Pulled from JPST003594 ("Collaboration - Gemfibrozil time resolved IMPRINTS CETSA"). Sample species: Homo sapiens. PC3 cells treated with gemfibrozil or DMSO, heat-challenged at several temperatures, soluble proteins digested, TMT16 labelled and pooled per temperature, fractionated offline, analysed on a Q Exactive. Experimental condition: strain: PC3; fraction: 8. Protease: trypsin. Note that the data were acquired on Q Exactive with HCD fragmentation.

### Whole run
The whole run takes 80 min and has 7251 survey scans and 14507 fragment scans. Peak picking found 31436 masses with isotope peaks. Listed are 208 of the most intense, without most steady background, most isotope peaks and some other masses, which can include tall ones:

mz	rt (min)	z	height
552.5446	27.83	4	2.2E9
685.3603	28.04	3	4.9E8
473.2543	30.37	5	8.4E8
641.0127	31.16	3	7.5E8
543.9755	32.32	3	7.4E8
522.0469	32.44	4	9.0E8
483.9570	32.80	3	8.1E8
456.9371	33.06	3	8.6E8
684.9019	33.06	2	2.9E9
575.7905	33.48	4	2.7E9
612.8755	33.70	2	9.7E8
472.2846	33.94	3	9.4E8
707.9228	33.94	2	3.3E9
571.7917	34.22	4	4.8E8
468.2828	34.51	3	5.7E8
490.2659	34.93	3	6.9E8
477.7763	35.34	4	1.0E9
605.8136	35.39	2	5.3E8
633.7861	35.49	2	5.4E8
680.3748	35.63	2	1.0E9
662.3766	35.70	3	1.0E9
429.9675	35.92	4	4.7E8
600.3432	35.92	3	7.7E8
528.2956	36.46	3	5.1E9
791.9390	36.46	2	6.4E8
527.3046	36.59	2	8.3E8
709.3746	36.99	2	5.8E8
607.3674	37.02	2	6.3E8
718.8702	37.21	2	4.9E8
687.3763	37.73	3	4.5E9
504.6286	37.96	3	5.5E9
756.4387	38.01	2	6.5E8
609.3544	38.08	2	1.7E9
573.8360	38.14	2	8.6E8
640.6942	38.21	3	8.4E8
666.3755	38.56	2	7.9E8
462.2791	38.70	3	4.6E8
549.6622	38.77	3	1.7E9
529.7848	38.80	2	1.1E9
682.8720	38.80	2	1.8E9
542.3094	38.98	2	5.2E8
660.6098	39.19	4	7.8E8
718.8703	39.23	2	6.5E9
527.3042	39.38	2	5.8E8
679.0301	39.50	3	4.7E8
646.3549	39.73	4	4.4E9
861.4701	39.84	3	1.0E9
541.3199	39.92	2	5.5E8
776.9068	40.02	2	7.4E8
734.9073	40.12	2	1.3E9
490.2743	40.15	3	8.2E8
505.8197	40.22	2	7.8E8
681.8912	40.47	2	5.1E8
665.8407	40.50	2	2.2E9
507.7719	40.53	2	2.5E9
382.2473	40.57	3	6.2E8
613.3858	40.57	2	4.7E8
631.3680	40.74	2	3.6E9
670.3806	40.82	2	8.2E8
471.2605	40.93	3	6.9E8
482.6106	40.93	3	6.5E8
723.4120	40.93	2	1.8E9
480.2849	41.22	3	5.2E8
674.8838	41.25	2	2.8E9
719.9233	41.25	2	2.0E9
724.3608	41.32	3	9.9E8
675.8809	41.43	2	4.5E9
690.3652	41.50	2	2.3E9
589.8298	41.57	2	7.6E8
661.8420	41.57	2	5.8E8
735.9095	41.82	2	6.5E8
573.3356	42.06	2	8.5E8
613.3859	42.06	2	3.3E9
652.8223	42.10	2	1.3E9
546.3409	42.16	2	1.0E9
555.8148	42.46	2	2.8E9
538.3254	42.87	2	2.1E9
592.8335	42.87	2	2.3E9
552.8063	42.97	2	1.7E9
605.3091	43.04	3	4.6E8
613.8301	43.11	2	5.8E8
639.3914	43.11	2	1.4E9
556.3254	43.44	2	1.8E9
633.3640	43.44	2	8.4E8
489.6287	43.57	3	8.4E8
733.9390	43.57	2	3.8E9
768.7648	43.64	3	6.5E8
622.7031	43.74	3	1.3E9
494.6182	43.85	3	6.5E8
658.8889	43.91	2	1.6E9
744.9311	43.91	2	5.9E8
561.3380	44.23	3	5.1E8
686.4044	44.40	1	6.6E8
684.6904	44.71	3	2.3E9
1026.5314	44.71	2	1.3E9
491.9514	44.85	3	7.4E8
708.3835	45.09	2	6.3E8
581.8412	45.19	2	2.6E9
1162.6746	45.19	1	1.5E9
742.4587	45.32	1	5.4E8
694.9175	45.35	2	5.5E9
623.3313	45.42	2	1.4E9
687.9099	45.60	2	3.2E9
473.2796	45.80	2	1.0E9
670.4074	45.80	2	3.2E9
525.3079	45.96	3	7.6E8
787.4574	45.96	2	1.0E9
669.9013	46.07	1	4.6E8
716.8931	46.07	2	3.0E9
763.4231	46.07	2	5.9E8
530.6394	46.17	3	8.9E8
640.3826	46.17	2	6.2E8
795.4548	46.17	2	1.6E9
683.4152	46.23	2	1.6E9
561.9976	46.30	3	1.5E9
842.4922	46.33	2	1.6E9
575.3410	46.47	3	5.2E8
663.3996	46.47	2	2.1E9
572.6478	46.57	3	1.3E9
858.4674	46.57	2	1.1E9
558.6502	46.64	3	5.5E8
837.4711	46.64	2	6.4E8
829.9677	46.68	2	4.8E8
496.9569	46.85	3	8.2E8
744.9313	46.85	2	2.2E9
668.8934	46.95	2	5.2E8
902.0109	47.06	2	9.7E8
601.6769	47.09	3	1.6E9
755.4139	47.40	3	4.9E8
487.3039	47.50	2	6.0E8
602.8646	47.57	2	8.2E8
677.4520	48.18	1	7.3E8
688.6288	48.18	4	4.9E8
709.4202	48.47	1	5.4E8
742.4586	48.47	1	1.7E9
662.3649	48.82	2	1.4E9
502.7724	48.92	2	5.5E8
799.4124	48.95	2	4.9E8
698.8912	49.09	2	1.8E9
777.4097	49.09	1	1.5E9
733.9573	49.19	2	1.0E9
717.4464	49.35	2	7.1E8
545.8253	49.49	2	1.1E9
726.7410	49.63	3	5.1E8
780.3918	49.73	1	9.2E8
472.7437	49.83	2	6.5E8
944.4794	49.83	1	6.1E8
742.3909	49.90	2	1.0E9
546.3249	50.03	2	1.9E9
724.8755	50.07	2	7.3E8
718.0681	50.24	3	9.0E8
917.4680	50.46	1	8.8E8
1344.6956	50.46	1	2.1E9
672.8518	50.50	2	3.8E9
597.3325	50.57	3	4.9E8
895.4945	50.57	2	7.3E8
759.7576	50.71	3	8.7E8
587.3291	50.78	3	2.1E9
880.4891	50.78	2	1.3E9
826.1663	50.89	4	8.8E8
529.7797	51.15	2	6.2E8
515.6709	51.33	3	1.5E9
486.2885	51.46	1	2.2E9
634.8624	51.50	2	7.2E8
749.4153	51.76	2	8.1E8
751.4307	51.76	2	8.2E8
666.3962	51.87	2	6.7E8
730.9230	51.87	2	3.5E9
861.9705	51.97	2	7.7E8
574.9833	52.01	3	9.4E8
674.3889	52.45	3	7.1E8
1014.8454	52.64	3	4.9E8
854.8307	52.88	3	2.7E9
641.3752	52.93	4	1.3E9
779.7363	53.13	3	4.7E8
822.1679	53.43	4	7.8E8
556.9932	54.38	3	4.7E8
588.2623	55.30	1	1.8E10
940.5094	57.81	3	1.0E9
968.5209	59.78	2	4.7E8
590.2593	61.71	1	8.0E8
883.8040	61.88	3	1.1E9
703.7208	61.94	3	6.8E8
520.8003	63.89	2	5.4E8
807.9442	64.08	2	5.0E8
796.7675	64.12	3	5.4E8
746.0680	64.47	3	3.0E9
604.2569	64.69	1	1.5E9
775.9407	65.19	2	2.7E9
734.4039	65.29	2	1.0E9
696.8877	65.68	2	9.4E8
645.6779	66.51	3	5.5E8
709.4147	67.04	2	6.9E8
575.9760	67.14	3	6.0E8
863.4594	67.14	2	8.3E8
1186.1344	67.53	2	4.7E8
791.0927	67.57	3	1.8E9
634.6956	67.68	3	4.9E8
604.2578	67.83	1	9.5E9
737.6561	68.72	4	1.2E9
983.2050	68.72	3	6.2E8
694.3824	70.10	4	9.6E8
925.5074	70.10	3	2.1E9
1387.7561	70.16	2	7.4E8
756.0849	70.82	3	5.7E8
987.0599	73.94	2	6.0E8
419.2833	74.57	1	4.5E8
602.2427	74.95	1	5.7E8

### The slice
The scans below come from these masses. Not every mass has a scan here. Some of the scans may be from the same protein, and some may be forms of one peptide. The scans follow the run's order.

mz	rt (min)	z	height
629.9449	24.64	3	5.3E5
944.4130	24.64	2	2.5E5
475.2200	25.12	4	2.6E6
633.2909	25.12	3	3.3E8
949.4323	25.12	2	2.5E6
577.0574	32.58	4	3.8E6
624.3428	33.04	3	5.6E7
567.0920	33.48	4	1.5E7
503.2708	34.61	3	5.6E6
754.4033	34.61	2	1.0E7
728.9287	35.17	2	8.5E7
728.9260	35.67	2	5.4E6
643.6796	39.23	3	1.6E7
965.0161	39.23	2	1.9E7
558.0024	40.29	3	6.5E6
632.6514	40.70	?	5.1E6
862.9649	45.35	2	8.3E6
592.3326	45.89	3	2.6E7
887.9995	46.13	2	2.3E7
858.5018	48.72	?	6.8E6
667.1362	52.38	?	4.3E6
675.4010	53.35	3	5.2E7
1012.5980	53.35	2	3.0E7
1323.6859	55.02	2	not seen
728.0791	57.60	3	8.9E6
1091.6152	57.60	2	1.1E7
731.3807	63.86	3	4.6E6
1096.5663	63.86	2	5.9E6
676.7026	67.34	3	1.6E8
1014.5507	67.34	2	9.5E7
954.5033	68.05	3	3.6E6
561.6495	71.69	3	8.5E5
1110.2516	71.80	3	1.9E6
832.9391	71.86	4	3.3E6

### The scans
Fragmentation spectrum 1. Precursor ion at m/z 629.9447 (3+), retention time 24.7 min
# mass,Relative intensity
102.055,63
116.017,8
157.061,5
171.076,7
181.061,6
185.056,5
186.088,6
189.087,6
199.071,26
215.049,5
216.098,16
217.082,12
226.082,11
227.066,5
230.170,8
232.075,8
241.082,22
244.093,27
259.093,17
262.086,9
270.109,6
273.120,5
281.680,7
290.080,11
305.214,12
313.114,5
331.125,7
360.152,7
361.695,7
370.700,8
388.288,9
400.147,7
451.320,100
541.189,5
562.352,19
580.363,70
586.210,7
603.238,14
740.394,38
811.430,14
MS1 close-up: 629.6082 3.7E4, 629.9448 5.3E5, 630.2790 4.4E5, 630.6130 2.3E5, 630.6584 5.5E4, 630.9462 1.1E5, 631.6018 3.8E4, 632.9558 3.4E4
Explained peaks: 102.055 E immonium | 186.088 NA internal | 189.087 ES-CO internal | 199.071 ES-H2O internal | 216.098 a2 | 217.082 ES internal | 226.082 b2-H2O | 227.066 b2-NH3 | 232.075 AC[Carbamidomethyl] internal | 241.082 EE-H2O internal | 244.093 b2 | 259.093 EE internal | 262.086 C[Carbamidomethyl]E-CO internal | 273.120 SNA internal | 281.680 y2-H2O²⁺ | 290.080 C[Carbamidomethyl]E internal | 305.214 whole tag | 313.114 b3-H2O | 331.125 b3 | 360.152 SSNA internal | 361.695 y3-H2O²⁺ | 370.700 y3²⁺ | 400.147 b4-H2O | 451.320 y1 | 562.352 y2-H2O | 580.363 y2 | 586.210 b6-NH3 | 603.238 b6 | 740.394 y3 | 811.430 y4
Candidates, best first:
  NESSNASEEEAC[Carbamidomethyl]EK[TMTpro] (confidence 0.99)
Source protein: Ran-binding protein 3 (RANBP3, Q9H6Z4)

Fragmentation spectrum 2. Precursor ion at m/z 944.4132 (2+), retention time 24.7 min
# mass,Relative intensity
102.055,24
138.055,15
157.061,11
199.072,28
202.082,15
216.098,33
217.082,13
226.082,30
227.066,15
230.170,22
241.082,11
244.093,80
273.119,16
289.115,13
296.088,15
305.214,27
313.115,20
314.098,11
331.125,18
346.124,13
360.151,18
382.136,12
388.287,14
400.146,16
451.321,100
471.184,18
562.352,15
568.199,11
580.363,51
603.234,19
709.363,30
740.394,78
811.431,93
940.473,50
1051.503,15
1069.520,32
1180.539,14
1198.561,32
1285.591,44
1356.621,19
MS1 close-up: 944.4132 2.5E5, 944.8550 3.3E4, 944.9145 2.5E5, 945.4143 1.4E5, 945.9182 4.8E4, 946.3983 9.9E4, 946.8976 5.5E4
The same neutral mass as scan 1, in a different charge state and at about the same time. Recurring here: that scan's b2, b3, b6, y1, y2, y3 and y4.
Explained peaks: 102.055 E immonium | 199.072 ES-H2O internal | 202.082 SN internal | 216.098 a2 | 217.082 ES internal | 226.082 b2-H2O | 227.066 b2-NH3 | 244.093 b2 | 273.119 SNA internal | 289.115 SSN internal | 305.214 whole tag | 313.115 b3-H2O | 314.098 b3-NH3 | 331.125 b3 | 346.124 SEE internal | 360.151 SSNA internal | 400.146 b4-H2O | 451.321 y1 | 562.352 y2-H2O | 580.363 y2 | 603.234 b6 | 740.394 y3 | 811.431 y4 | 940.473 y5 | 1051.503 y6-H2O | 1069.520 y6 | 1180.539 y7-H2O | 1198.561 y7 | 1285.591 y8 | 1356.621 y9
Candidates, best first:
  NESSNASEEEAC[Carbamidomethyl]EK[TMTpro] (confidence 0.99)
Source protein: Ran-binding protein 3 (RANBP3, Q9H6Z4)

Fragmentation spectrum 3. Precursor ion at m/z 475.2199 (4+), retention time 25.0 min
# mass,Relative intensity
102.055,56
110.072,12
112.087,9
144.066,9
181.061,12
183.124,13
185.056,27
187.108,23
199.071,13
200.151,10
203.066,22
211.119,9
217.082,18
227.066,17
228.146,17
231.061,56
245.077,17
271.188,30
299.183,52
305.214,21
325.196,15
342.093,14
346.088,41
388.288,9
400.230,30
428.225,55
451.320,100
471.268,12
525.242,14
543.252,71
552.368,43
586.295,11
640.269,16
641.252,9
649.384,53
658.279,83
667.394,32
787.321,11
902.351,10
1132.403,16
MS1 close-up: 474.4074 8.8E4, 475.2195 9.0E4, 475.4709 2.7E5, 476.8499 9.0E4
Explained peaks: 102.055 E immonium | 112.087 R-NH3 immonium | 199.071 DT-H2O internal | 200.151 a2 | 203.066 DD-CO internal | 211.119 b2-NH3 | 217.082 DT internal | 227.066 ED-H2O internal | 228.146 b2 | 231.061 DD internal | 245.077 ED internal | 271.188 a3 | 299.183 b3 | 305.214 whole tag | 325.196 y3-H2O²⁺ | 346.088 DDD internal | 400.230 a4 | 428.225 b4 | 451.320 y1 | 525.242 b5-H2O | 543.252 b5 | 552.368 y2 | 640.269 b6-H2O | 641.252 b6-NH3 | 649.384 y3-H2O | 658.279 b6 | 667.394 y3 | 787.321 b7 | 902.351 b8 | 1132.403 b10
Candidates, best first:
  RAAEDDEDDDVDTK[TMTpro] (confidence 0.99)
Source protein: Prothymosin alpha (PTMA, P06454)

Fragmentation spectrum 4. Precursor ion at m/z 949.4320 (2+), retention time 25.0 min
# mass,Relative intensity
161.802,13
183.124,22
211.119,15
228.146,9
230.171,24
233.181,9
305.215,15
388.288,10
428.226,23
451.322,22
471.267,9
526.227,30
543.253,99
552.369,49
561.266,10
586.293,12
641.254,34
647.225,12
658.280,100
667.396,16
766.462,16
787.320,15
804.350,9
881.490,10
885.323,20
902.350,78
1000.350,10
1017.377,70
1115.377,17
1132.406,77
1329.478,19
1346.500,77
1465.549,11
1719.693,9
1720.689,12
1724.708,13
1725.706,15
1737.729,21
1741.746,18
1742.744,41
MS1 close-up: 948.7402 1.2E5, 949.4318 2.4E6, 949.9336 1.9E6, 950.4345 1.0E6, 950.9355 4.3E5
Same neutral mass as scan 3, at another charge and at about the same time. The peaks in common include that scan's b5, b6, b7, b8, b10, y1, y2 and y3.
Explained peaks: 211.119 b2-NH3 | 228.146 b2 | 305.215 whole tag | 428.226 b4 | 451.322 y1 | 526.227 b5-NH3 | 543.253 b5 | 552.369 y2 | 641.254 b6-NH3 | 658.280 b6 | 667.396 y3 | 766.462 y4 | 787.320 b7 | 881.490 y5 | 885.323 b8-NH3 | 902.350 b8 | 1000.350 b9-NH3 | 1017.377 b9 | 1115.377 b10-NH3 | 1132.406 b10 | 1329.478 b12-NH3 | 1346.500 b12 | 1741.746 y13
Candidates, best first:
  RAAEDDEDDDVDTK[TMTpro] (confidence 0.99)
Source protein: Prothymosin alpha (PTMA, P06454)

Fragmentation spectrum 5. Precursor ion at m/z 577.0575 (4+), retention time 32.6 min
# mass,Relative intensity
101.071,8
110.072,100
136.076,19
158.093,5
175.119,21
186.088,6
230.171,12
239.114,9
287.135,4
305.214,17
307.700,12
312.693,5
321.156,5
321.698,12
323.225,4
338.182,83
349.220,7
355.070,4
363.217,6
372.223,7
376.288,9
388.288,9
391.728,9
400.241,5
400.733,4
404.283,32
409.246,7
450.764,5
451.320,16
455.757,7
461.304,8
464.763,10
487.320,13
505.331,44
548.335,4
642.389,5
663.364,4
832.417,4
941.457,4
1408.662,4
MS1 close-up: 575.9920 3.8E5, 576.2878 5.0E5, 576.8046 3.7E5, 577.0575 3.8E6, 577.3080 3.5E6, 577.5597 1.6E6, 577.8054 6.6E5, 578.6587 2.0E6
Explained peaks: 101.071 Q immonium | 110.072 H immonium | 136.076 Y immonium | 158.093 y1-NH3 | 175.119 y1 | 186.088 GQ internal | 239.114 TH internal | 287.135 TGQ internal | 305.214 whole tag | 312.693 b3-H2O²⁺ | 321.156 y2-NH3 | 321.698 b3²⁺ | 338.182 y2 | 363.217 b4-H2O²⁺ | 372.223 b4²⁺ | 376.288 a1 | 391.728 b5-H2O²⁺ | 400.733 b5²⁺ | 404.283 b1 | 455.757 b6-H2O²⁺ | 464.763 b6²⁺ | 487.320 b2-H2O | 505.331 b2 | 548.335 DK[TMTpro] internal | 642.389 b3 | 663.364 DDK[TMTpro] internal | 832.417 y11²⁺
Candidates, best first:
  [TMTpro]-VTHTGQVYDDK[TMTpro]DYR (confidence 0.99)
Source protein: NADH dehydrogenase [ubiquinone] iron-sulfur protein 6, mitochondrial (NDUFS6, O75380)

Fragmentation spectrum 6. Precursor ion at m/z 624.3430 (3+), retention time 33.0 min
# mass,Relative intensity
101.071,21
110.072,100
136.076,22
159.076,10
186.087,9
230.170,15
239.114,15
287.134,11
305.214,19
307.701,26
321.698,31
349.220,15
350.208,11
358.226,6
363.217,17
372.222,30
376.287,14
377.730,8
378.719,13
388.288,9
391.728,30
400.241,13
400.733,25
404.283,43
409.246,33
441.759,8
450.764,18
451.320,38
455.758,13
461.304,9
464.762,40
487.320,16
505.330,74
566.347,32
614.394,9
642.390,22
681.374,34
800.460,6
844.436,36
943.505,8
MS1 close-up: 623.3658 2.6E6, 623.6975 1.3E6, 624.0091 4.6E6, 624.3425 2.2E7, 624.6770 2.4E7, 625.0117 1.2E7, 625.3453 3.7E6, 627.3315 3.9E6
Relative to scan 5, this peptide measures about 434.19 Da lighter. Recurring here: that scan's b1, b2, b3, b3²⁺, b4²⁺, b5²⁺ and b6²⁺.
Explained peaks: 101.071 Q immonium | 110.072 H immonium | 136.076 Y immonium | 159.076 TG internal | 186.087 GQ internal | 239.114 TH internal | 287.134 TGQ internal | 305.214 whole tag | 321.698 b3²⁺ | 363.217 b4-H2O²⁺ | 372.222 b4²⁺ | 376.287 a1 | 391.728 b5-H2O²⁺ | 400.733 b5²⁺ | 404.283 b1 | 451.320 y1 | 455.758 b6-H2O²⁺ | 464.762 b6²⁺ | 487.320 b2-H2O | 505.330 b2 | 566.347 y2 | 614.394 a3 | 642.390 b3 | 681.374 y3 | 800.460 b5 | 844.436 y4 | 943.505 y5
Candidates, best first:
  [TMTpro]-VTHTGQVYDDK[TMTpro] (confidence 0.99)
Source protein: NADH dehydrogenase [ubiquinone] iron-sulfur protein 6, mitochondrial (NDUFS6, O75380)

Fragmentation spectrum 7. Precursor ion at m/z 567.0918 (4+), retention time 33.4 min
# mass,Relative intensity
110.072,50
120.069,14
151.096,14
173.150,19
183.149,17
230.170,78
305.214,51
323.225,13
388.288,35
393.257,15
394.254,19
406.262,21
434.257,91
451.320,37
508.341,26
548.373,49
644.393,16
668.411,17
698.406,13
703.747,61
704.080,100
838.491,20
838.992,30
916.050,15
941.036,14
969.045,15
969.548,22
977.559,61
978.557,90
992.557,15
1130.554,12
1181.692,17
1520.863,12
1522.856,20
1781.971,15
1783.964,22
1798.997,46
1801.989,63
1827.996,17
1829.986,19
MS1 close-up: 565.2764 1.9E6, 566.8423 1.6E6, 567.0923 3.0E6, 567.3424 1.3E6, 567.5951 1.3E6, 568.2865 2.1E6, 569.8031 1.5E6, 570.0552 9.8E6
Explained peaks: 305.214 whole tag | 406.262 a1 | 434.257 b1 | 451.320 y1 | 548.373 y2 | 644.393 b3 | 668.411 y6²⁺ | 916.050 y10²⁺
Candidates, best first:
  [TMTpro]-EPIERPEEK[TMTpro]PK[TMTpro] picked at isotope +1 (confidence 0.99)
Source protein: Protein PRRC2C (PRRC2C, Q9Y520)

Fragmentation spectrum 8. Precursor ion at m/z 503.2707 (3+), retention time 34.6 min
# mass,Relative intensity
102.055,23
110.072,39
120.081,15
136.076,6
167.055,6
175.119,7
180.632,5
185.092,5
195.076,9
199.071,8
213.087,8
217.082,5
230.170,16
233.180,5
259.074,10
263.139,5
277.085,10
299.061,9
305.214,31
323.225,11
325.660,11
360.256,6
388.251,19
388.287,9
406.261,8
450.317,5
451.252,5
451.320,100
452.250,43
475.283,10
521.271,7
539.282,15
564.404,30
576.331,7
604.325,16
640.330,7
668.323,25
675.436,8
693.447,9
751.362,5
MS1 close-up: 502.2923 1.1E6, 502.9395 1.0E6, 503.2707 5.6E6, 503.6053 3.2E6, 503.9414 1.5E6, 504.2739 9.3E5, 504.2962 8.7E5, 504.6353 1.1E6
Explained peaks: 102.055 E immonium | 199.071 SE-H2O internal | 217.082 SE internal | 259.074 EM[Oxidation]-H2O internal | 277.085 EM[Oxidation] internal | 305.214 whole tag | 451.320 y1 | 452.250 b1 | 475.283 b2-CH4SO | 521.271 b2-H2O | 539.282 b2 | 564.404 y2 | 604.325 b3-CH4SO | 640.330 a3 | 668.323 b3 | 675.436 y3-H2O | 693.447 y3 | 751.362 b4-CH4SO
Candidates, best first:
  [TMTpro]-M[Oxidation]SEM[Oxidation]ELK[TMTpro] (confidence 0.99)
Source protein: Protein PRRC2C (PRRC2C, Q9Y520)

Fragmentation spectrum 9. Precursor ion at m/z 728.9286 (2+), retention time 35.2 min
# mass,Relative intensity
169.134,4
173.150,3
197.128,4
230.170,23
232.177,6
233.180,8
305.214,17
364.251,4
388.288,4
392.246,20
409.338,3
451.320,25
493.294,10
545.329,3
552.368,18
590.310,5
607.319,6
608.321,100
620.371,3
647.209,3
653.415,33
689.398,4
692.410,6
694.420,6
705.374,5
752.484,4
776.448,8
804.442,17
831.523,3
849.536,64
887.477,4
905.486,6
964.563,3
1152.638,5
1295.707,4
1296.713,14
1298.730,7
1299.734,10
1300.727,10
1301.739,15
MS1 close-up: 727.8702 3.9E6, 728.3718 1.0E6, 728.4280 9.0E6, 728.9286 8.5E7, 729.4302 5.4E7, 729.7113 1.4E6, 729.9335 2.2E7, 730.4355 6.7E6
Explained peaks: 169.134 PV-CO internal | 197.128 PV internal | 305.214 whole tag | 364.251 a1 | 392.246 b1 | 451.320 y1 | 493.294 b2 | 552.368 y2 | 590.310 b3-H2O | 608.321 b3 | 653.415 y3 | 705.374 b4 | 752.484 y4 | 776.448 a5 | 804.442 b5 | 831.523 y5-H2O | 849.536 y5 | 887.477 b6-H2O | 905.486 b6 | 964.563 y6
Candidates, best first:
  [TMTpro]-STDPVTTK[TMTpro] (confidence 0.99)
Source protein: Protein PRRC2C (PRRC2C, Q9Y520)

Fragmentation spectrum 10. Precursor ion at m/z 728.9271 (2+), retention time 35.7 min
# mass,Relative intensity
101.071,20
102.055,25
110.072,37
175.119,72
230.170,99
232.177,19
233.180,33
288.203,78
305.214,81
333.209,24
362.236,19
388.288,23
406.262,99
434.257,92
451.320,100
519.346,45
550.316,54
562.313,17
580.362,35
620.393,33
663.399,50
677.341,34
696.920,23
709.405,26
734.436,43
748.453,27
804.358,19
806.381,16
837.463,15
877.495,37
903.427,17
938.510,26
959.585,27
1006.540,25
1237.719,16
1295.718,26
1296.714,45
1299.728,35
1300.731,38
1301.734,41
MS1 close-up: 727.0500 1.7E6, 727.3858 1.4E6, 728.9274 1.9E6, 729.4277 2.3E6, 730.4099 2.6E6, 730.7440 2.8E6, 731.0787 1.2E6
Explained peaks: 101.071 Q immonium | 102.055 E immonium | 305.214 whole tag | 406.262 b1 | 451.320 y1 | 519.346 b2 | 580.362 y2 | 620.393 b3 | 709.405 y3 | 748.453 b4 | 837.463 y4 | 877.495 b5 | 938.510 y5 | 1006.540 b6
Candidates, best first:
  [TMTpro]-TLTQEEK[TMTpro] (confidence 0.99)
Source protein: tRNA (guanine(10)-N(2))-methyltransferase TRMT11 (TRMT11, Q7Z4G4)

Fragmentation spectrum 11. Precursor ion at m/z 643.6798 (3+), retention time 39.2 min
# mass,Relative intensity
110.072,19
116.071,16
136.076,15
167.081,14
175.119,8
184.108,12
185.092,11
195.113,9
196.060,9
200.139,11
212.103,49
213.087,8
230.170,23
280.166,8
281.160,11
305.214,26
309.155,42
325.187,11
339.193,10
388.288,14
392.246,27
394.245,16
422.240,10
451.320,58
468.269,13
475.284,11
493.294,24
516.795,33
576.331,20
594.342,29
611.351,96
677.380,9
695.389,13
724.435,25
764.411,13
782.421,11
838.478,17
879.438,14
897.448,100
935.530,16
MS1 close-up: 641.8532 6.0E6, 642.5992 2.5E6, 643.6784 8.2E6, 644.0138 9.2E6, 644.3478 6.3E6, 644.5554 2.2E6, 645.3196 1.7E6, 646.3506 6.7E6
Explained peaks: 184.108 PN-CO internal | 185.092 DP-CO internal | 195.113 PP internal | 212.103 PN internal | 213.087 DP internal | 305.214 whole tag | 309.155 PPN internal | 325.187 PNI internal | 392.246 b1 | 422.240 PPNI internal | 451.320 y1 | 468.269 y5²⁺ | 475.284 b2-H2O | 493.294 b2 | 516.795 y6²⁺ | 576.331 b3-H2O | 594.342 b3 | 611.351 y2 | 677.380 b4-H2O | 695.389 b4 | 724.435 y3 | 764.411 b5-H2O | 782.421 b5 | 838.478 y4 | 879.438 b6-H2O | 897.448 b6 | 935.530 y5
Candidates, best first:
  [TMTpro]-STTTSDPPNIC[Carbamidomethyl]K[TMTpro] (confidence 0.99)
Source protein: Protein PRRC2C (PRRC2C, Q9Y520)

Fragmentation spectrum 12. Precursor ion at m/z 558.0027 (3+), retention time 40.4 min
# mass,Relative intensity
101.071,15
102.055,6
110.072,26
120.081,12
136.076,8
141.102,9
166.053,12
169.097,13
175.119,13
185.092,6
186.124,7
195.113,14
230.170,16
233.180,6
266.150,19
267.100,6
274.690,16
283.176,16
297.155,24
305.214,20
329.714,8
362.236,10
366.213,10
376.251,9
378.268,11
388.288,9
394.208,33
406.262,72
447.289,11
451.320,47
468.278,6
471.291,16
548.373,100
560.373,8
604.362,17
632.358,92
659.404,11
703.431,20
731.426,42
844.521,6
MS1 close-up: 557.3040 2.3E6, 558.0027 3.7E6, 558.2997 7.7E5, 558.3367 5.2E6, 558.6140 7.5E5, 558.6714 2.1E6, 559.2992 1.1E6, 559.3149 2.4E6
Explained peaks: 101.071 Q immonium | 102.055 E immonium | 141.102 PA-CO internal | 169.097 PA internal | 195.113 PP internal | 266.150 PPA internal | 274.690 y2²⁺ | 297.155 PAQ internal | 305.214 whole tag | 378.268 a1 | 394.208 PPAQ internal | 406.262 b1 | 451.320 y1 | 471.291 y6²⁺ | 548.373 y2 | 604.362 a3 | 632.358 b3 | 659.404 y3-NH3 | 703.431 a4 | 731.426 b4 | 844.521 y5
Candidates, best first:
  [TMTpro]-TPEVPPAQPK[TMTpro] (confidence 0.99)
Source protein: Protein PRRC2C (PRRC2C, Q9Y520)

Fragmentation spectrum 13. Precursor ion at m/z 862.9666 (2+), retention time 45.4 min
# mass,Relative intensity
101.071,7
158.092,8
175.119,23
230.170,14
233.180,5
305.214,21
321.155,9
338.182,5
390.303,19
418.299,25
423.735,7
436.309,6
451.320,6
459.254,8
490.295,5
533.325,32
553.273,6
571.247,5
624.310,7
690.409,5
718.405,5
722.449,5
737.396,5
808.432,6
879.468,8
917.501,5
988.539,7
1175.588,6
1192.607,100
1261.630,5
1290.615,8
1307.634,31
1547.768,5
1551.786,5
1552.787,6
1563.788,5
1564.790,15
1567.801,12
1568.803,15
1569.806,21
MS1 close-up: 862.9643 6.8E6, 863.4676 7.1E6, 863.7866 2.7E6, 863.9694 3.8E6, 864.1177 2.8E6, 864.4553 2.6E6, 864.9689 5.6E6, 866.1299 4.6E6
Explained peaks: 101.071 Q immonium | 158.092 y1-NH3 | 175.119 y1 | 305.214 whole tag | 321.155 y2-NH3 | 338.182 y2 | 390.303 a1 | 418.299 b1 | 533.325 b2 | 553.273 y4 | 624.310 y5 | 690.409 a4 | 718.405 b4 | 737.396 y6 | 808.432 y7 | 879.468 y8 | 917.501 b6 | 988.539 b7 | 1175.588 y11-NH3 | 1192.607 y11 | 1290.615 y12-NH3 | 1307.634 y12
Candidates, best first:
  [TMTpro]-LN[Deamidated]GQQAALASQYR (confidence 0.99)
Source protein: Protein PRRC2C (PRRC2C, Q9Y520)

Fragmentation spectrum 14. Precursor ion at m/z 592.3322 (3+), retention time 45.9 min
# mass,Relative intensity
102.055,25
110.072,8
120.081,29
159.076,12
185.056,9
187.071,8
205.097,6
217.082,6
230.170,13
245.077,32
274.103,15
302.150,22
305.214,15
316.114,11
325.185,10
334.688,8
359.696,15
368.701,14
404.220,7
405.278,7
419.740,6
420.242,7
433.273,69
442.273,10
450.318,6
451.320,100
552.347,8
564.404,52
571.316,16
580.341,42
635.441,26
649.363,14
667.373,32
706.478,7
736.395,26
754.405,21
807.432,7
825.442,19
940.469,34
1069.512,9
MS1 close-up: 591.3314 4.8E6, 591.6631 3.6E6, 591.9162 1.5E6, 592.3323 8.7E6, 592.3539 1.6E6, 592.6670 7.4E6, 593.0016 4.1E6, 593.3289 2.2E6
Explained peaks: 102.055 E immonium | 120.081 F immonium | 159.076 SA internal | 187.071 AD internal | 217.082 DE-CO internal | 245.077 DE internal | 274.103 SAD internal | 305.214 whole tag | 316.114 ADE internal | 405.278 a1 | 433.273 b1 | 451.320 y1 | 552.347 a2 | 564.404 y2 | 580.341 b2 | 635.441 y3 | 649.363 b3-H2O | 667.373 b3 | 706.478 y4 | 736.395 b4-H2O | 754.405 b4 | 807.432 b5-H2O | 825.442 b5 | 940.469 b6 | 1069.512 b7
Candidates, best first:
  [TMTpro]-QFSSADEAALK[TMTpro] (confidence 0.99)
Source protein: Methylcrotonoyl-CoA carboxylase beta chain, mitochondrial (MCCC2, Q9HCC0)

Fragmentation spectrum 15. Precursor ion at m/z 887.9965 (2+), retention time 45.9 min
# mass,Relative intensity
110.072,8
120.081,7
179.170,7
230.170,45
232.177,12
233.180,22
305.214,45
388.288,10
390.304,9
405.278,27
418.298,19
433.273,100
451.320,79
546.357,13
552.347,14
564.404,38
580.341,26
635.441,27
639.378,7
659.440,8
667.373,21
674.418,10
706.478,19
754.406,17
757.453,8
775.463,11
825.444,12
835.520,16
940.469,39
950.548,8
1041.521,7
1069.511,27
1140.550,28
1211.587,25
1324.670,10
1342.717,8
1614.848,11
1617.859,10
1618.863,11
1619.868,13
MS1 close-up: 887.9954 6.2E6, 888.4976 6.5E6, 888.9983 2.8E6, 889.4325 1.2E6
Same neutral mass as scan 14, in a different charge state and at about the same time. Recurring here: scan 14's b4, b5, b6, b7, y1, y2, y3 and y4.
Explained peaks: 120.081 F immonium | 305.214 whole tag | 405.278 a1 | 433.273 b1 | 451.320 y1 | 552.347 a2 | 564.404 y2 | 580.341 b2 | 635.441 y3 | 639.378 a3 | 667.373 b3 | 706.478 y4 | 754.406 b4 | 825.444 b5 | 835.520 y5 | 940.469 b6 | 950.548 y6 | 1041.521 a7 | 1069.511 b7 | 1140.550 b8 | 1211.587 b9 | 1324.670 b10 | 1342.717 y10
Candidates, best first:
  [TMTpro]-QFSSADEAALK[TMTpro] (confidence 0.99)
Source protein: Methylcrotonoyl-CoA carboxylase beta chain, mitochondrial (MCCC2, Q9HCC0)

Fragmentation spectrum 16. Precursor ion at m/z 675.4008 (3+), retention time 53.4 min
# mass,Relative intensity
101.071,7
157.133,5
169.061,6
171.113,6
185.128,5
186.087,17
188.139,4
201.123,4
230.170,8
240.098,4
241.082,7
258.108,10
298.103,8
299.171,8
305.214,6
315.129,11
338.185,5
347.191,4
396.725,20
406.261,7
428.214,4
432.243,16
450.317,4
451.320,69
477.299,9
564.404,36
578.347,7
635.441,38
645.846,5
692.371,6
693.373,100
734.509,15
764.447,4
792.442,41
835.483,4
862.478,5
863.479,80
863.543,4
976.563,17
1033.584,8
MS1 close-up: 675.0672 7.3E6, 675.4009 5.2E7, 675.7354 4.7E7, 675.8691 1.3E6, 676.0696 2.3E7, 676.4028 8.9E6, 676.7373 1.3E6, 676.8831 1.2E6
Explained peaks: 101.071 Q immonium | 157.133 AL-CO internal | 171.113 VA internal | 185.128 AL internal | 186.087 GQ internal | 240.098 QE-H2O internal | 258.108 QE internal | 299.171 LGQ internal | 305.214 whole tag | 315.129 GQE internal | 406.261 b1 | 428.214 LGQE internal | 451.320 y1 | 477.299 b2 | 564.404 y2 | 578.347 b3 | 635.441 y3 | 693.373 b4 | 734.509 y4 | 764.447 a5 | 792.442 b5 | 835.483 a6 | 863.479 b6 | 976.563 b7 | 1033.584 b8
Candidates, best first:
  [TMTpro]-TATDVALGQEVAIK[TMTpro] (confidence 0.99)
Source protein: Serine/threonine-protein kinase PAK 2 (PAK2, Q13177)

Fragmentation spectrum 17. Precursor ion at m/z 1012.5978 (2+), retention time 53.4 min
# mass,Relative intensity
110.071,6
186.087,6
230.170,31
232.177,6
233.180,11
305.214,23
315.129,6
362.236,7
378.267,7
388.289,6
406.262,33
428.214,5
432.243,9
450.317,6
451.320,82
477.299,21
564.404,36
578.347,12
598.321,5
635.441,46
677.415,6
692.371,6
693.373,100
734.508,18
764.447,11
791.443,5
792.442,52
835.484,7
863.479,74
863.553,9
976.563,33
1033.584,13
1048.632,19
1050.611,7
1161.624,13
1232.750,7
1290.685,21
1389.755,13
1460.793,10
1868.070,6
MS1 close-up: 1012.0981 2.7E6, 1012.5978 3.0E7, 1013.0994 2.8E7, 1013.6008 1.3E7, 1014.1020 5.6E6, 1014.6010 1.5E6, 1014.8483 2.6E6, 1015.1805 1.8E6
Same neutral mass as scan 16, in a different charge state and at about the same time. Shared peaks include scan 16's b5, b6, b7, b8, y1, y2, y3 and y4.
Explained peaks: 186.087 GQ internal | 305.214 whole tag | 315.129 GQE internal | 378.267 a1 | 406.262 b1 | 428.214 LGQE internal | 451.320 y1 | 477.299 b2 | 564.404 y2 | 578.347 b3 | 635.441 y3 | 693.373 b4 | 734.508 y4 | 764.447 a5 | 792.442 b5 | 835.484 a6 | 863.479 b6 | 863.553 y5 | 976.563 b7 | 1033.584 b8 | 1048.632 y7 | 1232.750 y9 | 1290.685 b10 | 1389.755 b11 | 1460.793 b12
Candidates, best first:
  [TMTpro]-TATDVALGQEVAIK[TMTpro] (confidence 0.99)
Source protein: Serine/threonine-protein kinase PAK 2 (PAK2, Q13177)

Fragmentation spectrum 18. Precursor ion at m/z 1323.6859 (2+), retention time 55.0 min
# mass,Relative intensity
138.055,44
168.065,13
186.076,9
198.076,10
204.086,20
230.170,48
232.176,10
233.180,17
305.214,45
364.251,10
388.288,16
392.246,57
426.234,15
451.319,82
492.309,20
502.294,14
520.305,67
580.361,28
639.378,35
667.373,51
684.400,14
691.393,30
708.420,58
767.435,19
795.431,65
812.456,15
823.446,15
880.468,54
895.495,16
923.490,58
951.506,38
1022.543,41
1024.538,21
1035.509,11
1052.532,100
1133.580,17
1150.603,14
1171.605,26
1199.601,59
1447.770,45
Explained peaks: 305.214 whole tag | 364.251 a1 | 392.246 b1 | 426.234 PSLQ internal | 451.319 y1 | 492.309 a2 | 502.294 b2-H2O | 520.305 b2 | 580.361 y2 | 639.378 a3 | 667.373 b3 | 691.393 y3-NH3 | 708.420 y3 | 767.435 a4 | 795.431 b4 | 823.446 y4 | 880.468 y5 | 895.495 a5 | 923.490 b5 | 951.506 y6 | 1022.543 y7 | 1024.538 a6 | 1035.509 b6-NH3 | 1052.532 b6 | 1133.580 y8-NH3 | 1150.603 y8 | 1171.605 a7 | 1199.601 b7 | 1447.770 y11
Candidates, best first:
  [TMTpro]-SQFQQEFPSLQAAGDQEK[TMTpro] (confidence 0.99)
Source protein: Protein PRRC2C (PRRC2C, Q9Y520)

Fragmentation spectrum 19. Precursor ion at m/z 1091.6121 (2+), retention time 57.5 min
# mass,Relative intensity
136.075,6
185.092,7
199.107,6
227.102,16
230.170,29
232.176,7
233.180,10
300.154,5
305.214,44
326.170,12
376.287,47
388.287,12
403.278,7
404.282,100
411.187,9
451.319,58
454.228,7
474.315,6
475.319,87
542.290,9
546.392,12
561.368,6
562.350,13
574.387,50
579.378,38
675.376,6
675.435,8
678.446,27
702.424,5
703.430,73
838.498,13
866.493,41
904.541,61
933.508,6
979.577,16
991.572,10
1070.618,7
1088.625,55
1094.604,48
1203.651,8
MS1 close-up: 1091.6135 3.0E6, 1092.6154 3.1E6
Explained peaks: 136.075 Y immonium | 185.092 PS internal | 199.107 PE-CO internal | 227.102 PE internal | 300.154 AVE internal | 305.214 whole tag | 326.170 LDP internal | 376.287 a1 | 404.282 b1 | 411.187 PSPE internal | 451.319 y1 | 454.228 PEVQ internal | 475.319 b2 | 546.392 a3 | 561.368 y2-H2O | 562.350 y2-NH3 | 574.387 b3 | 579.378 y2 | 675.435 a4 | 678.446 y3 | 703.430 b4 | 838.498 a5 | 866.493 b5 | 904.541 y5 | 979.577 b6 | 991.572 y6 | 1070.618 y7-H2O | 1088.625 y7 | 1094.604 b7 | 1203.651 y8
Candidates, best first:
  [TMTpro]-VAVEYLDPSPEVQK[TMTpro] (confidence 0.99)
Source protein: Mitotic checkpoint protein BUB3 (BUB3, O43684)

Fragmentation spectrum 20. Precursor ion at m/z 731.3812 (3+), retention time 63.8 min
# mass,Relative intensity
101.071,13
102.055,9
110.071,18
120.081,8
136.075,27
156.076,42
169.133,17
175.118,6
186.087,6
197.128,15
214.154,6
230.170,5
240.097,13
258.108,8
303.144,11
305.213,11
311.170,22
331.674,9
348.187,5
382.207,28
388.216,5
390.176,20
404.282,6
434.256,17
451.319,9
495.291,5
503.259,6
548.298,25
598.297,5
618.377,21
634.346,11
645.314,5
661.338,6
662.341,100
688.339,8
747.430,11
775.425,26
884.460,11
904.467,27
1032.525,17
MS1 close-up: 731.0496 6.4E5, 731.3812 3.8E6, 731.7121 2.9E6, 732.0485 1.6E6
Explained peaks: 101.071 Q immonium | 102.055 E immonium | 110.071 H immonium | 120.081 F immonium | 136.075 Y immonium | 156.076 y1 | 169.133 PV-CO internal | 186.087 NA internal | 197.128 PV internal | 240.097 EQ-H2O internal | 258.108 EQ internal | 303.144 y2 | 305.213 whole tag | 311.170 PVN internal | 382.207 PVNA internal | 390.176 y3 | 434.256 b1 | 495.291 PVNAI internal | 503.259 y4 | 548.298 b2 | 634.346 a3 | 645.314 b3-NH3 | 662.341 b3 | 688.339 y6 | 747.430 a4 | 775.425 b4 | 884.460 y8 | 904.467 b5 | 1032.525 b6
Candidates, best first:
  [TMTpro]-ENNIEQIYPVNAISFH (confidence 0.99)
Source protein: Mitotic checkpoint protein BUB3 (BUB3, O43684)

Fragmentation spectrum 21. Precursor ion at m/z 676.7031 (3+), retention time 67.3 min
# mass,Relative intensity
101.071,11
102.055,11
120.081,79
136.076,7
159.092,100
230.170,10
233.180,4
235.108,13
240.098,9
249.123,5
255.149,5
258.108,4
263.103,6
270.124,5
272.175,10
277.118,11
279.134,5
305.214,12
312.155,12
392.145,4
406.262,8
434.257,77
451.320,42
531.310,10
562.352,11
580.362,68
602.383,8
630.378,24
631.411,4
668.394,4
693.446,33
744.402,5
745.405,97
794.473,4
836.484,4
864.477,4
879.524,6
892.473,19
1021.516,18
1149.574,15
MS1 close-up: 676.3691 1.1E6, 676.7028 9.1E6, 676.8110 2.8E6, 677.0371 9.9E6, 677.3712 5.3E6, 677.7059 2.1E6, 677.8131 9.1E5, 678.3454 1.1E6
Explained peaks: 101.071 Q immonium | 102.055 E immonium | 120.081 F immonium | 159.092 W immonium | 235.108 DF-CO internal | 240.098 EQ-H2O internal | 249.123 FE-CO internal | 258.108 EQ internal | 263.103 DF internal | 277.118 FE internal | 305.214 whole tag | 312.155 PVD internal | 392.145 DFE internal | 406.262 a1 | 434.257 b1 | 451.320 y1 | 531.310 b2 | 562.352 y2-H2O | 580.362 y2 | 602.383 a3 | 630.378 b3 | 693.446 y3 | 745.405 b4 | 864.477 a5 | 879.524 y4 | 892.473 b5 | 1021.516 b6 | 1149.574 b7
Candidates, best first:
  [TMTpro]-EPVDFEQWIEK[TMTpro] (confidence 0.99)
Source protein: Intraflagellar transport protein 25 homolog (IFT25, Q9Y547)

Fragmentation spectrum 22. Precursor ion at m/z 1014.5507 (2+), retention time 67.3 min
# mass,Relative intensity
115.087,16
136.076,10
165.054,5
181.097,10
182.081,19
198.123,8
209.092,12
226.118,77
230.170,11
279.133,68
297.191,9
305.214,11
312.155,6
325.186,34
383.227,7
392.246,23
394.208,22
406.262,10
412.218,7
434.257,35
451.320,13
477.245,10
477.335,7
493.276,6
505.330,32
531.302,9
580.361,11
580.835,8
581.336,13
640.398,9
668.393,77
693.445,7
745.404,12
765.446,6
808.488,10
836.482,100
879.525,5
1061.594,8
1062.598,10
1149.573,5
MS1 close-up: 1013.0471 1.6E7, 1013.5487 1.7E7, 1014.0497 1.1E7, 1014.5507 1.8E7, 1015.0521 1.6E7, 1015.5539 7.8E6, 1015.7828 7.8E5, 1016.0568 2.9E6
The same neutral mass as scan 21, at another charge and at about the same time. The peaks in common include that scan's b1, b4, b7, y1, y2, y3 and y4.
Explained peaks: 305.214 whole tag | 406.262 a1 | 434.257 b1 | 451.320 y1 | 580.361 y2 | 693.445 y3 | 745.404 b4 | 879.525 y4 | 1149.573 b7
Candidates, best first:
  [TMTpro]-EPVDFEQWIEK[TMTpro] (confidence 0.90)
Source protein: Intraflagellar transport protein 25 homolog (IFT25, Q9Y547)

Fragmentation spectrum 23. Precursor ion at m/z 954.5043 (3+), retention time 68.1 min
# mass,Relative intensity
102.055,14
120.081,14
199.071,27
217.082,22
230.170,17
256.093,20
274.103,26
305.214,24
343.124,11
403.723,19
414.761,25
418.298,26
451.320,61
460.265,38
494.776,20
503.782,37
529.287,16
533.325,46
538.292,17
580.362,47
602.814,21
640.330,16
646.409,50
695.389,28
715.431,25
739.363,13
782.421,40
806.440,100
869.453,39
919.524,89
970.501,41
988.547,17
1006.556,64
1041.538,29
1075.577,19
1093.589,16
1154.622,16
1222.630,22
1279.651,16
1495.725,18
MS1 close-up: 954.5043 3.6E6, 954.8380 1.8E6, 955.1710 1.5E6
Explained peaks: 102.055 E immonium | 199.071 SE-H2O internal | 217.082 SE internal | 256.093 SEG-H2O internal | 274.103 SEG internal | 305.214 whole tag | 418.298 b1 | 451.320 y1 | 533.325 b2 | 580.362 y2 | 646.409 b3 | 695.389 y3 | 782.421 y4 | 806.440 b4 | 869.453 y5 | 919.524 b5 | 970.501 y6 | 988.547 b6-H2O | 1006.556 b6 | 1041.538 y7 | 1075.577 b7-H2O | 1093.589 b7 | 1154.622 y8 | 1222.630 b8 | 1279.651 b9 | 1495.725 b11
Candidates, best first:
  [TMTpro]-IDLC[Carbamidomethyl]LSSEGSEVILATSSDEK[TMTpro] (confidence 0.99)
Source protein: Intraflagellar transport protein 25 homolog (IFT25, Q9Y547)

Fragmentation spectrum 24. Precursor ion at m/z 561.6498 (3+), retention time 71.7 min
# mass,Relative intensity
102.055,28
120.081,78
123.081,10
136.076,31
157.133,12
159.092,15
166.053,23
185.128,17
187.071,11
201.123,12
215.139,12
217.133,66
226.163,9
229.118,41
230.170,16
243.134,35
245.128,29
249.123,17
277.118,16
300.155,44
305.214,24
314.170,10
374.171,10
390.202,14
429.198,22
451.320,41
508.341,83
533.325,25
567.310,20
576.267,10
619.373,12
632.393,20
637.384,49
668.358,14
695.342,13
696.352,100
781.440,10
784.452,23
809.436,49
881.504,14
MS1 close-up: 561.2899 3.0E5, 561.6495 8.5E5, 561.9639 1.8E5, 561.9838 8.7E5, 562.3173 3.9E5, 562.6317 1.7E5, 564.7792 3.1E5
Explained peaks: 102.055 E immonium | 120.081 F immonium | 201.123 a2 | 226.163 y1²⁺ | 229.118 b2 | 300.155 b3 | 305.214 whole tag | 314.170 ALE internal | 374.171 PFE internal | 390.202 LEF internal | 429.198 DALE internal | 451.320 y1 | 508.341 y2 | 619.373 y3-H2O | 637.384 y3 | 784.452 y4 | 881.504 y5
Candidates, best first:
  IDALEFLPFEGK[TMTpro] (confidence 0.99)
Source protein: tRNA (guanine(10)-N(2))-methyltransferase TRMT11 (TRMT11, Q7Z4G4)

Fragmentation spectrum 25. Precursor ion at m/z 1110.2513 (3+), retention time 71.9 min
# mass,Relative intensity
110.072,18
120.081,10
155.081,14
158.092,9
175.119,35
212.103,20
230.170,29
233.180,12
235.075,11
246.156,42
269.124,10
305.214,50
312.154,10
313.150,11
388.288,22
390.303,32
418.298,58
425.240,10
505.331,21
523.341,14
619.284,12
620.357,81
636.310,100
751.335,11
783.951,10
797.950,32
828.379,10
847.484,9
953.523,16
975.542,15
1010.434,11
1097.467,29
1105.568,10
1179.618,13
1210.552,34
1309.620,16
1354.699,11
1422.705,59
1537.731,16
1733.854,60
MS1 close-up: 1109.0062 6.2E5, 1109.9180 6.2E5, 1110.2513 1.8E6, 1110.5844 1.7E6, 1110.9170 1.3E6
Explained peaks: 120.081 F immonium | 158.092 y1-NH3 | 175.119 y1 | 246.156 y2 | 305.214 whole tag | 312.154 PVD internal | 390.303 a1 | 418.298 b1 | 425.240 PVDL internal | 505.331 b2 | 619.284 y5-NH3 | 620.357 b3 | 636.310 y5 | 751.335 y6 | 797.950 b10²⁺ | 847.484 b6 | 953.523 b13²⁺ | 1010.434 y8 | 1097.467 y9 | 1105.568 b8 | 1210.552 y10 | 1309.620 y11 | 1354.699 y22²⁺ | 1422.705 y12 | 1537.731 y13 | 1733.854 y15
Candidates, best first:
  [TMTpro]-ISN[Deamidated]GGLEEGK[TMTpro]PVDLVLSC[Carbamidomethyl]VDNFEAR picked at isotope +1 (confidence 0.90)
Source protein: Ubiquitin-like modifier-activating enzyme 5 (UBA5, Q9GZZ9)

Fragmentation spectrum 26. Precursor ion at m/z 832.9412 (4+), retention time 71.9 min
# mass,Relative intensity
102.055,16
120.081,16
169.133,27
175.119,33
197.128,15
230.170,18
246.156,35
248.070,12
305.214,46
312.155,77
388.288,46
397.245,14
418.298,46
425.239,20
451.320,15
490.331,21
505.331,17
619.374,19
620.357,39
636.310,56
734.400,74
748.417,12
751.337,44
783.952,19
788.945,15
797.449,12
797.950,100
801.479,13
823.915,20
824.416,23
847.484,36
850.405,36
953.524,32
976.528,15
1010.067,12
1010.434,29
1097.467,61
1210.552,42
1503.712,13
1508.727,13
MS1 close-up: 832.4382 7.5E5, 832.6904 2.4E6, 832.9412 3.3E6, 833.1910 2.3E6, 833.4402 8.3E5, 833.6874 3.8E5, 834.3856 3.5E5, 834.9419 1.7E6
Explained peaks: 102.055 E immonium | 120.081 F immonium | 169.133 PV-CO internal | 175.119 y1 | 197.128 PV internal | 246.156 y2 | 248.070 SC[Carbamidomethyl] internal | 305.214 whole tag | 312.155 PVD internal | 418.298 b1 | 425.239 PVDL internal | 490.331 GK[TMTpro] internal | 505.331 b2 | 619.374 EGK[TMTpro] internal | 620.357 b3 | 636.310 y5 | 734.400 b5 | 748.417 EEGK[TMTpro] internal | 751.337 y6 | 788.945 b10-H2O²⁺ | 797.950 b10²⁺ | 847.484 b6 | 850.405 y7 | 953.524 b13²⁺ | 976.528 b7 | 1010.067 b14²⁺ | 1010.434 y8 | 1097.467 y9 | 1210.552 y10
Candidates, best first:
  [TMTpro]-ISN[Deamidated]GGLEEGK[TMTpro]PVDLVLSC[Carbamidomethyl]VDNFEAR picked at isotope +1 (confidence 0.90)
Source protein: Ubiquitin-like modifier-activating enzyme 5 (UBA5, Q9GZZ9)

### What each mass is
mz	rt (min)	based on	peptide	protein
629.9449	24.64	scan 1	NESSNASEEEAC[Carbamidomethyl]EK[TMTpro]	RANBP3
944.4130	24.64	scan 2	NESSNASEEEAC[Carbamidomethyl]EK[TMTpro]	RANBP3
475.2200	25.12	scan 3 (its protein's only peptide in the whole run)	RAAEDDEDDDVDTK[TMTpro]	PTMA (rests on one peptide)
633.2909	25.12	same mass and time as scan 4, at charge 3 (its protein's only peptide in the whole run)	RAAEDDEDDDVDTK[TMTpro]	PTMA (rests on one peptide)
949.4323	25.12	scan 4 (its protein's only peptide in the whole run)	RAAEDDEDDDVDTK[TMTpro]	PTMA (rests on one peptide)
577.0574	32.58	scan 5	[TMTpro]-VTHTGQVYDDK[TMTpro]DYR	NDUFS6
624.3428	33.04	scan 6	[TMTpro]-VTHTGQVYDDK[TMTpro]	NDUFS6
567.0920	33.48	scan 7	[TMTpro]-EPIERPEEK[TMTpro]PK[TMTpro] picked at isotope +1	PRRC2C
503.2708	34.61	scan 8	[TMTpro]-M[Oxidation]SEM[Oxidation]ELK[TMTpro]	PRRC2C
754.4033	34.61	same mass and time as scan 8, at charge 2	[TMTpro]-M[Oxidation]SEM[Oxidation]ELK[TMTpro]	PRRC2C
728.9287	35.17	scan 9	[TMTpro]-STDPVTTK[TMTpro]	PRRC2C
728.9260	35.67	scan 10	[TMTpro]-TLTQEEK[TMTpro]	TRMT11
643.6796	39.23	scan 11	[TMTpro]-STTTSDPPNIC[Carbamidomethyl]K[TMTpro]	PRRC2C
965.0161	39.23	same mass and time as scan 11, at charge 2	[TMTpro]-STTTSDPPNIC[Carbamidomethyl]K[TMTpro]	PRRC2C
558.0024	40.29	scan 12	[TMTpro]-TPEVPPAQPK[TMTpro]	PRRC2C
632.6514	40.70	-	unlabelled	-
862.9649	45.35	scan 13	[TMTpro]-LN[Deamidated]GQQAALASQYR	PRRC2C
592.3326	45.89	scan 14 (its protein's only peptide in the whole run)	[TMTpro]-QFSSADEAALK[TMTpro]	MCCC2 (rests on one peptide)
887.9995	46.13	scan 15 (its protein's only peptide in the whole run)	[TMTpro]-QFSSADEAALK[TMTpro]	MCCC2 (rests on one peptide)
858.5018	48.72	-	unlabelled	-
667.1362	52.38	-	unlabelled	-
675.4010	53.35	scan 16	[TMTpro]-TATDVALGQEVAIK[TMTpro]	PAK2
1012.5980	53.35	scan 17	[TMTpro]-TATDVALGQEVAIK[TMTpro]	PAK2
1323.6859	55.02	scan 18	[TMTpro]-SQFQQEFPSLQAAGDQEK[TMTpro]	PRRC2C
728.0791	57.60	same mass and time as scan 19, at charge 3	[TMTpro]-VAVEYLDPSPEVQK[TMTpro]	BUB3
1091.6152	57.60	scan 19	[TMTpro]-VAVEYLDPSPEVQK[TMTpro]	BUB3
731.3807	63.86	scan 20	[TMTpro]-ENNIEQIYPVNAISFH	BUB3
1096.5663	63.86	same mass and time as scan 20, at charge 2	[TMTpro]-ENNIEQIYPVNAISFH	BUB3
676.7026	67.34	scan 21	[TMTpro]-EPVDFEQWIEK[TMTpro]	IFT25
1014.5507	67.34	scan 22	[TMTpro]-EPVDFEQWIEK[TMTpro]	IFT25
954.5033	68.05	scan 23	[TMTpro]-IDLC[Carbamidomethyl]LSSEGSEVILATSSDEK[TMTpro]	IFT25
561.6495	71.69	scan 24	IDALEFLPFEGK[TMTpro]	TRMT11
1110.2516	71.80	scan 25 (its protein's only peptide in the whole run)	[TMTpro]-ISN[Deamidated]GGLEEGK[TMTpro]PVDLVLSC[Carbamidomethyl]VDNFEAR picked at isotope +1	UBA5 (rests on one peptide)
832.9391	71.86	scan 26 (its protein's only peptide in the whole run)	[TMTpro]-ISN[Deamidated]GGLEEGK[TMTpro]PVDLVLSC[Carbamidomethyl]VDNFEAR picked at isotope +1	UBA5 (rests on one peptide)

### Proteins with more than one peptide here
- Scans 5 and 6: 2 peptides of NADH dehydrogenase [ubiquinone] iron-sulfur protein 6, mitochondrial (NDUFS6, O75380). These scans cover residues 39-52 of its 124 residues.
- Scans 7, 8, 9, 11, 12, 13 and 18: 7 peptides of Protein PRRC2C (PRRC2C, Q9Y520). These scans cover residues 96-105, 137-154, 230-242, 958-968, 2149-2156, 2330-2341 and 2655-2661 of its 2896 residues.
- Scans 10 and 24: 2 peptides of tRNA (guanine(10)-N(2))-methyltransferase TRMT11 (TRMT11, Q7Z4G4). These scans cover residues 118-124 and 128-139 of its 463 residues.
- Scans 19 and 20: 2 peptides of Mitotic checkpoint protein BUB3 (BUB3, O43684). These scans cover residues 203-216 and 228-243 of its 328 residues.
- Scans 21, 22 and 23: 2 peptides of Intraflagellar transport protein 25 homolog (IFT25, Q9Y547). These scans cover residues 4-24 and 81-91 of its 144 residues.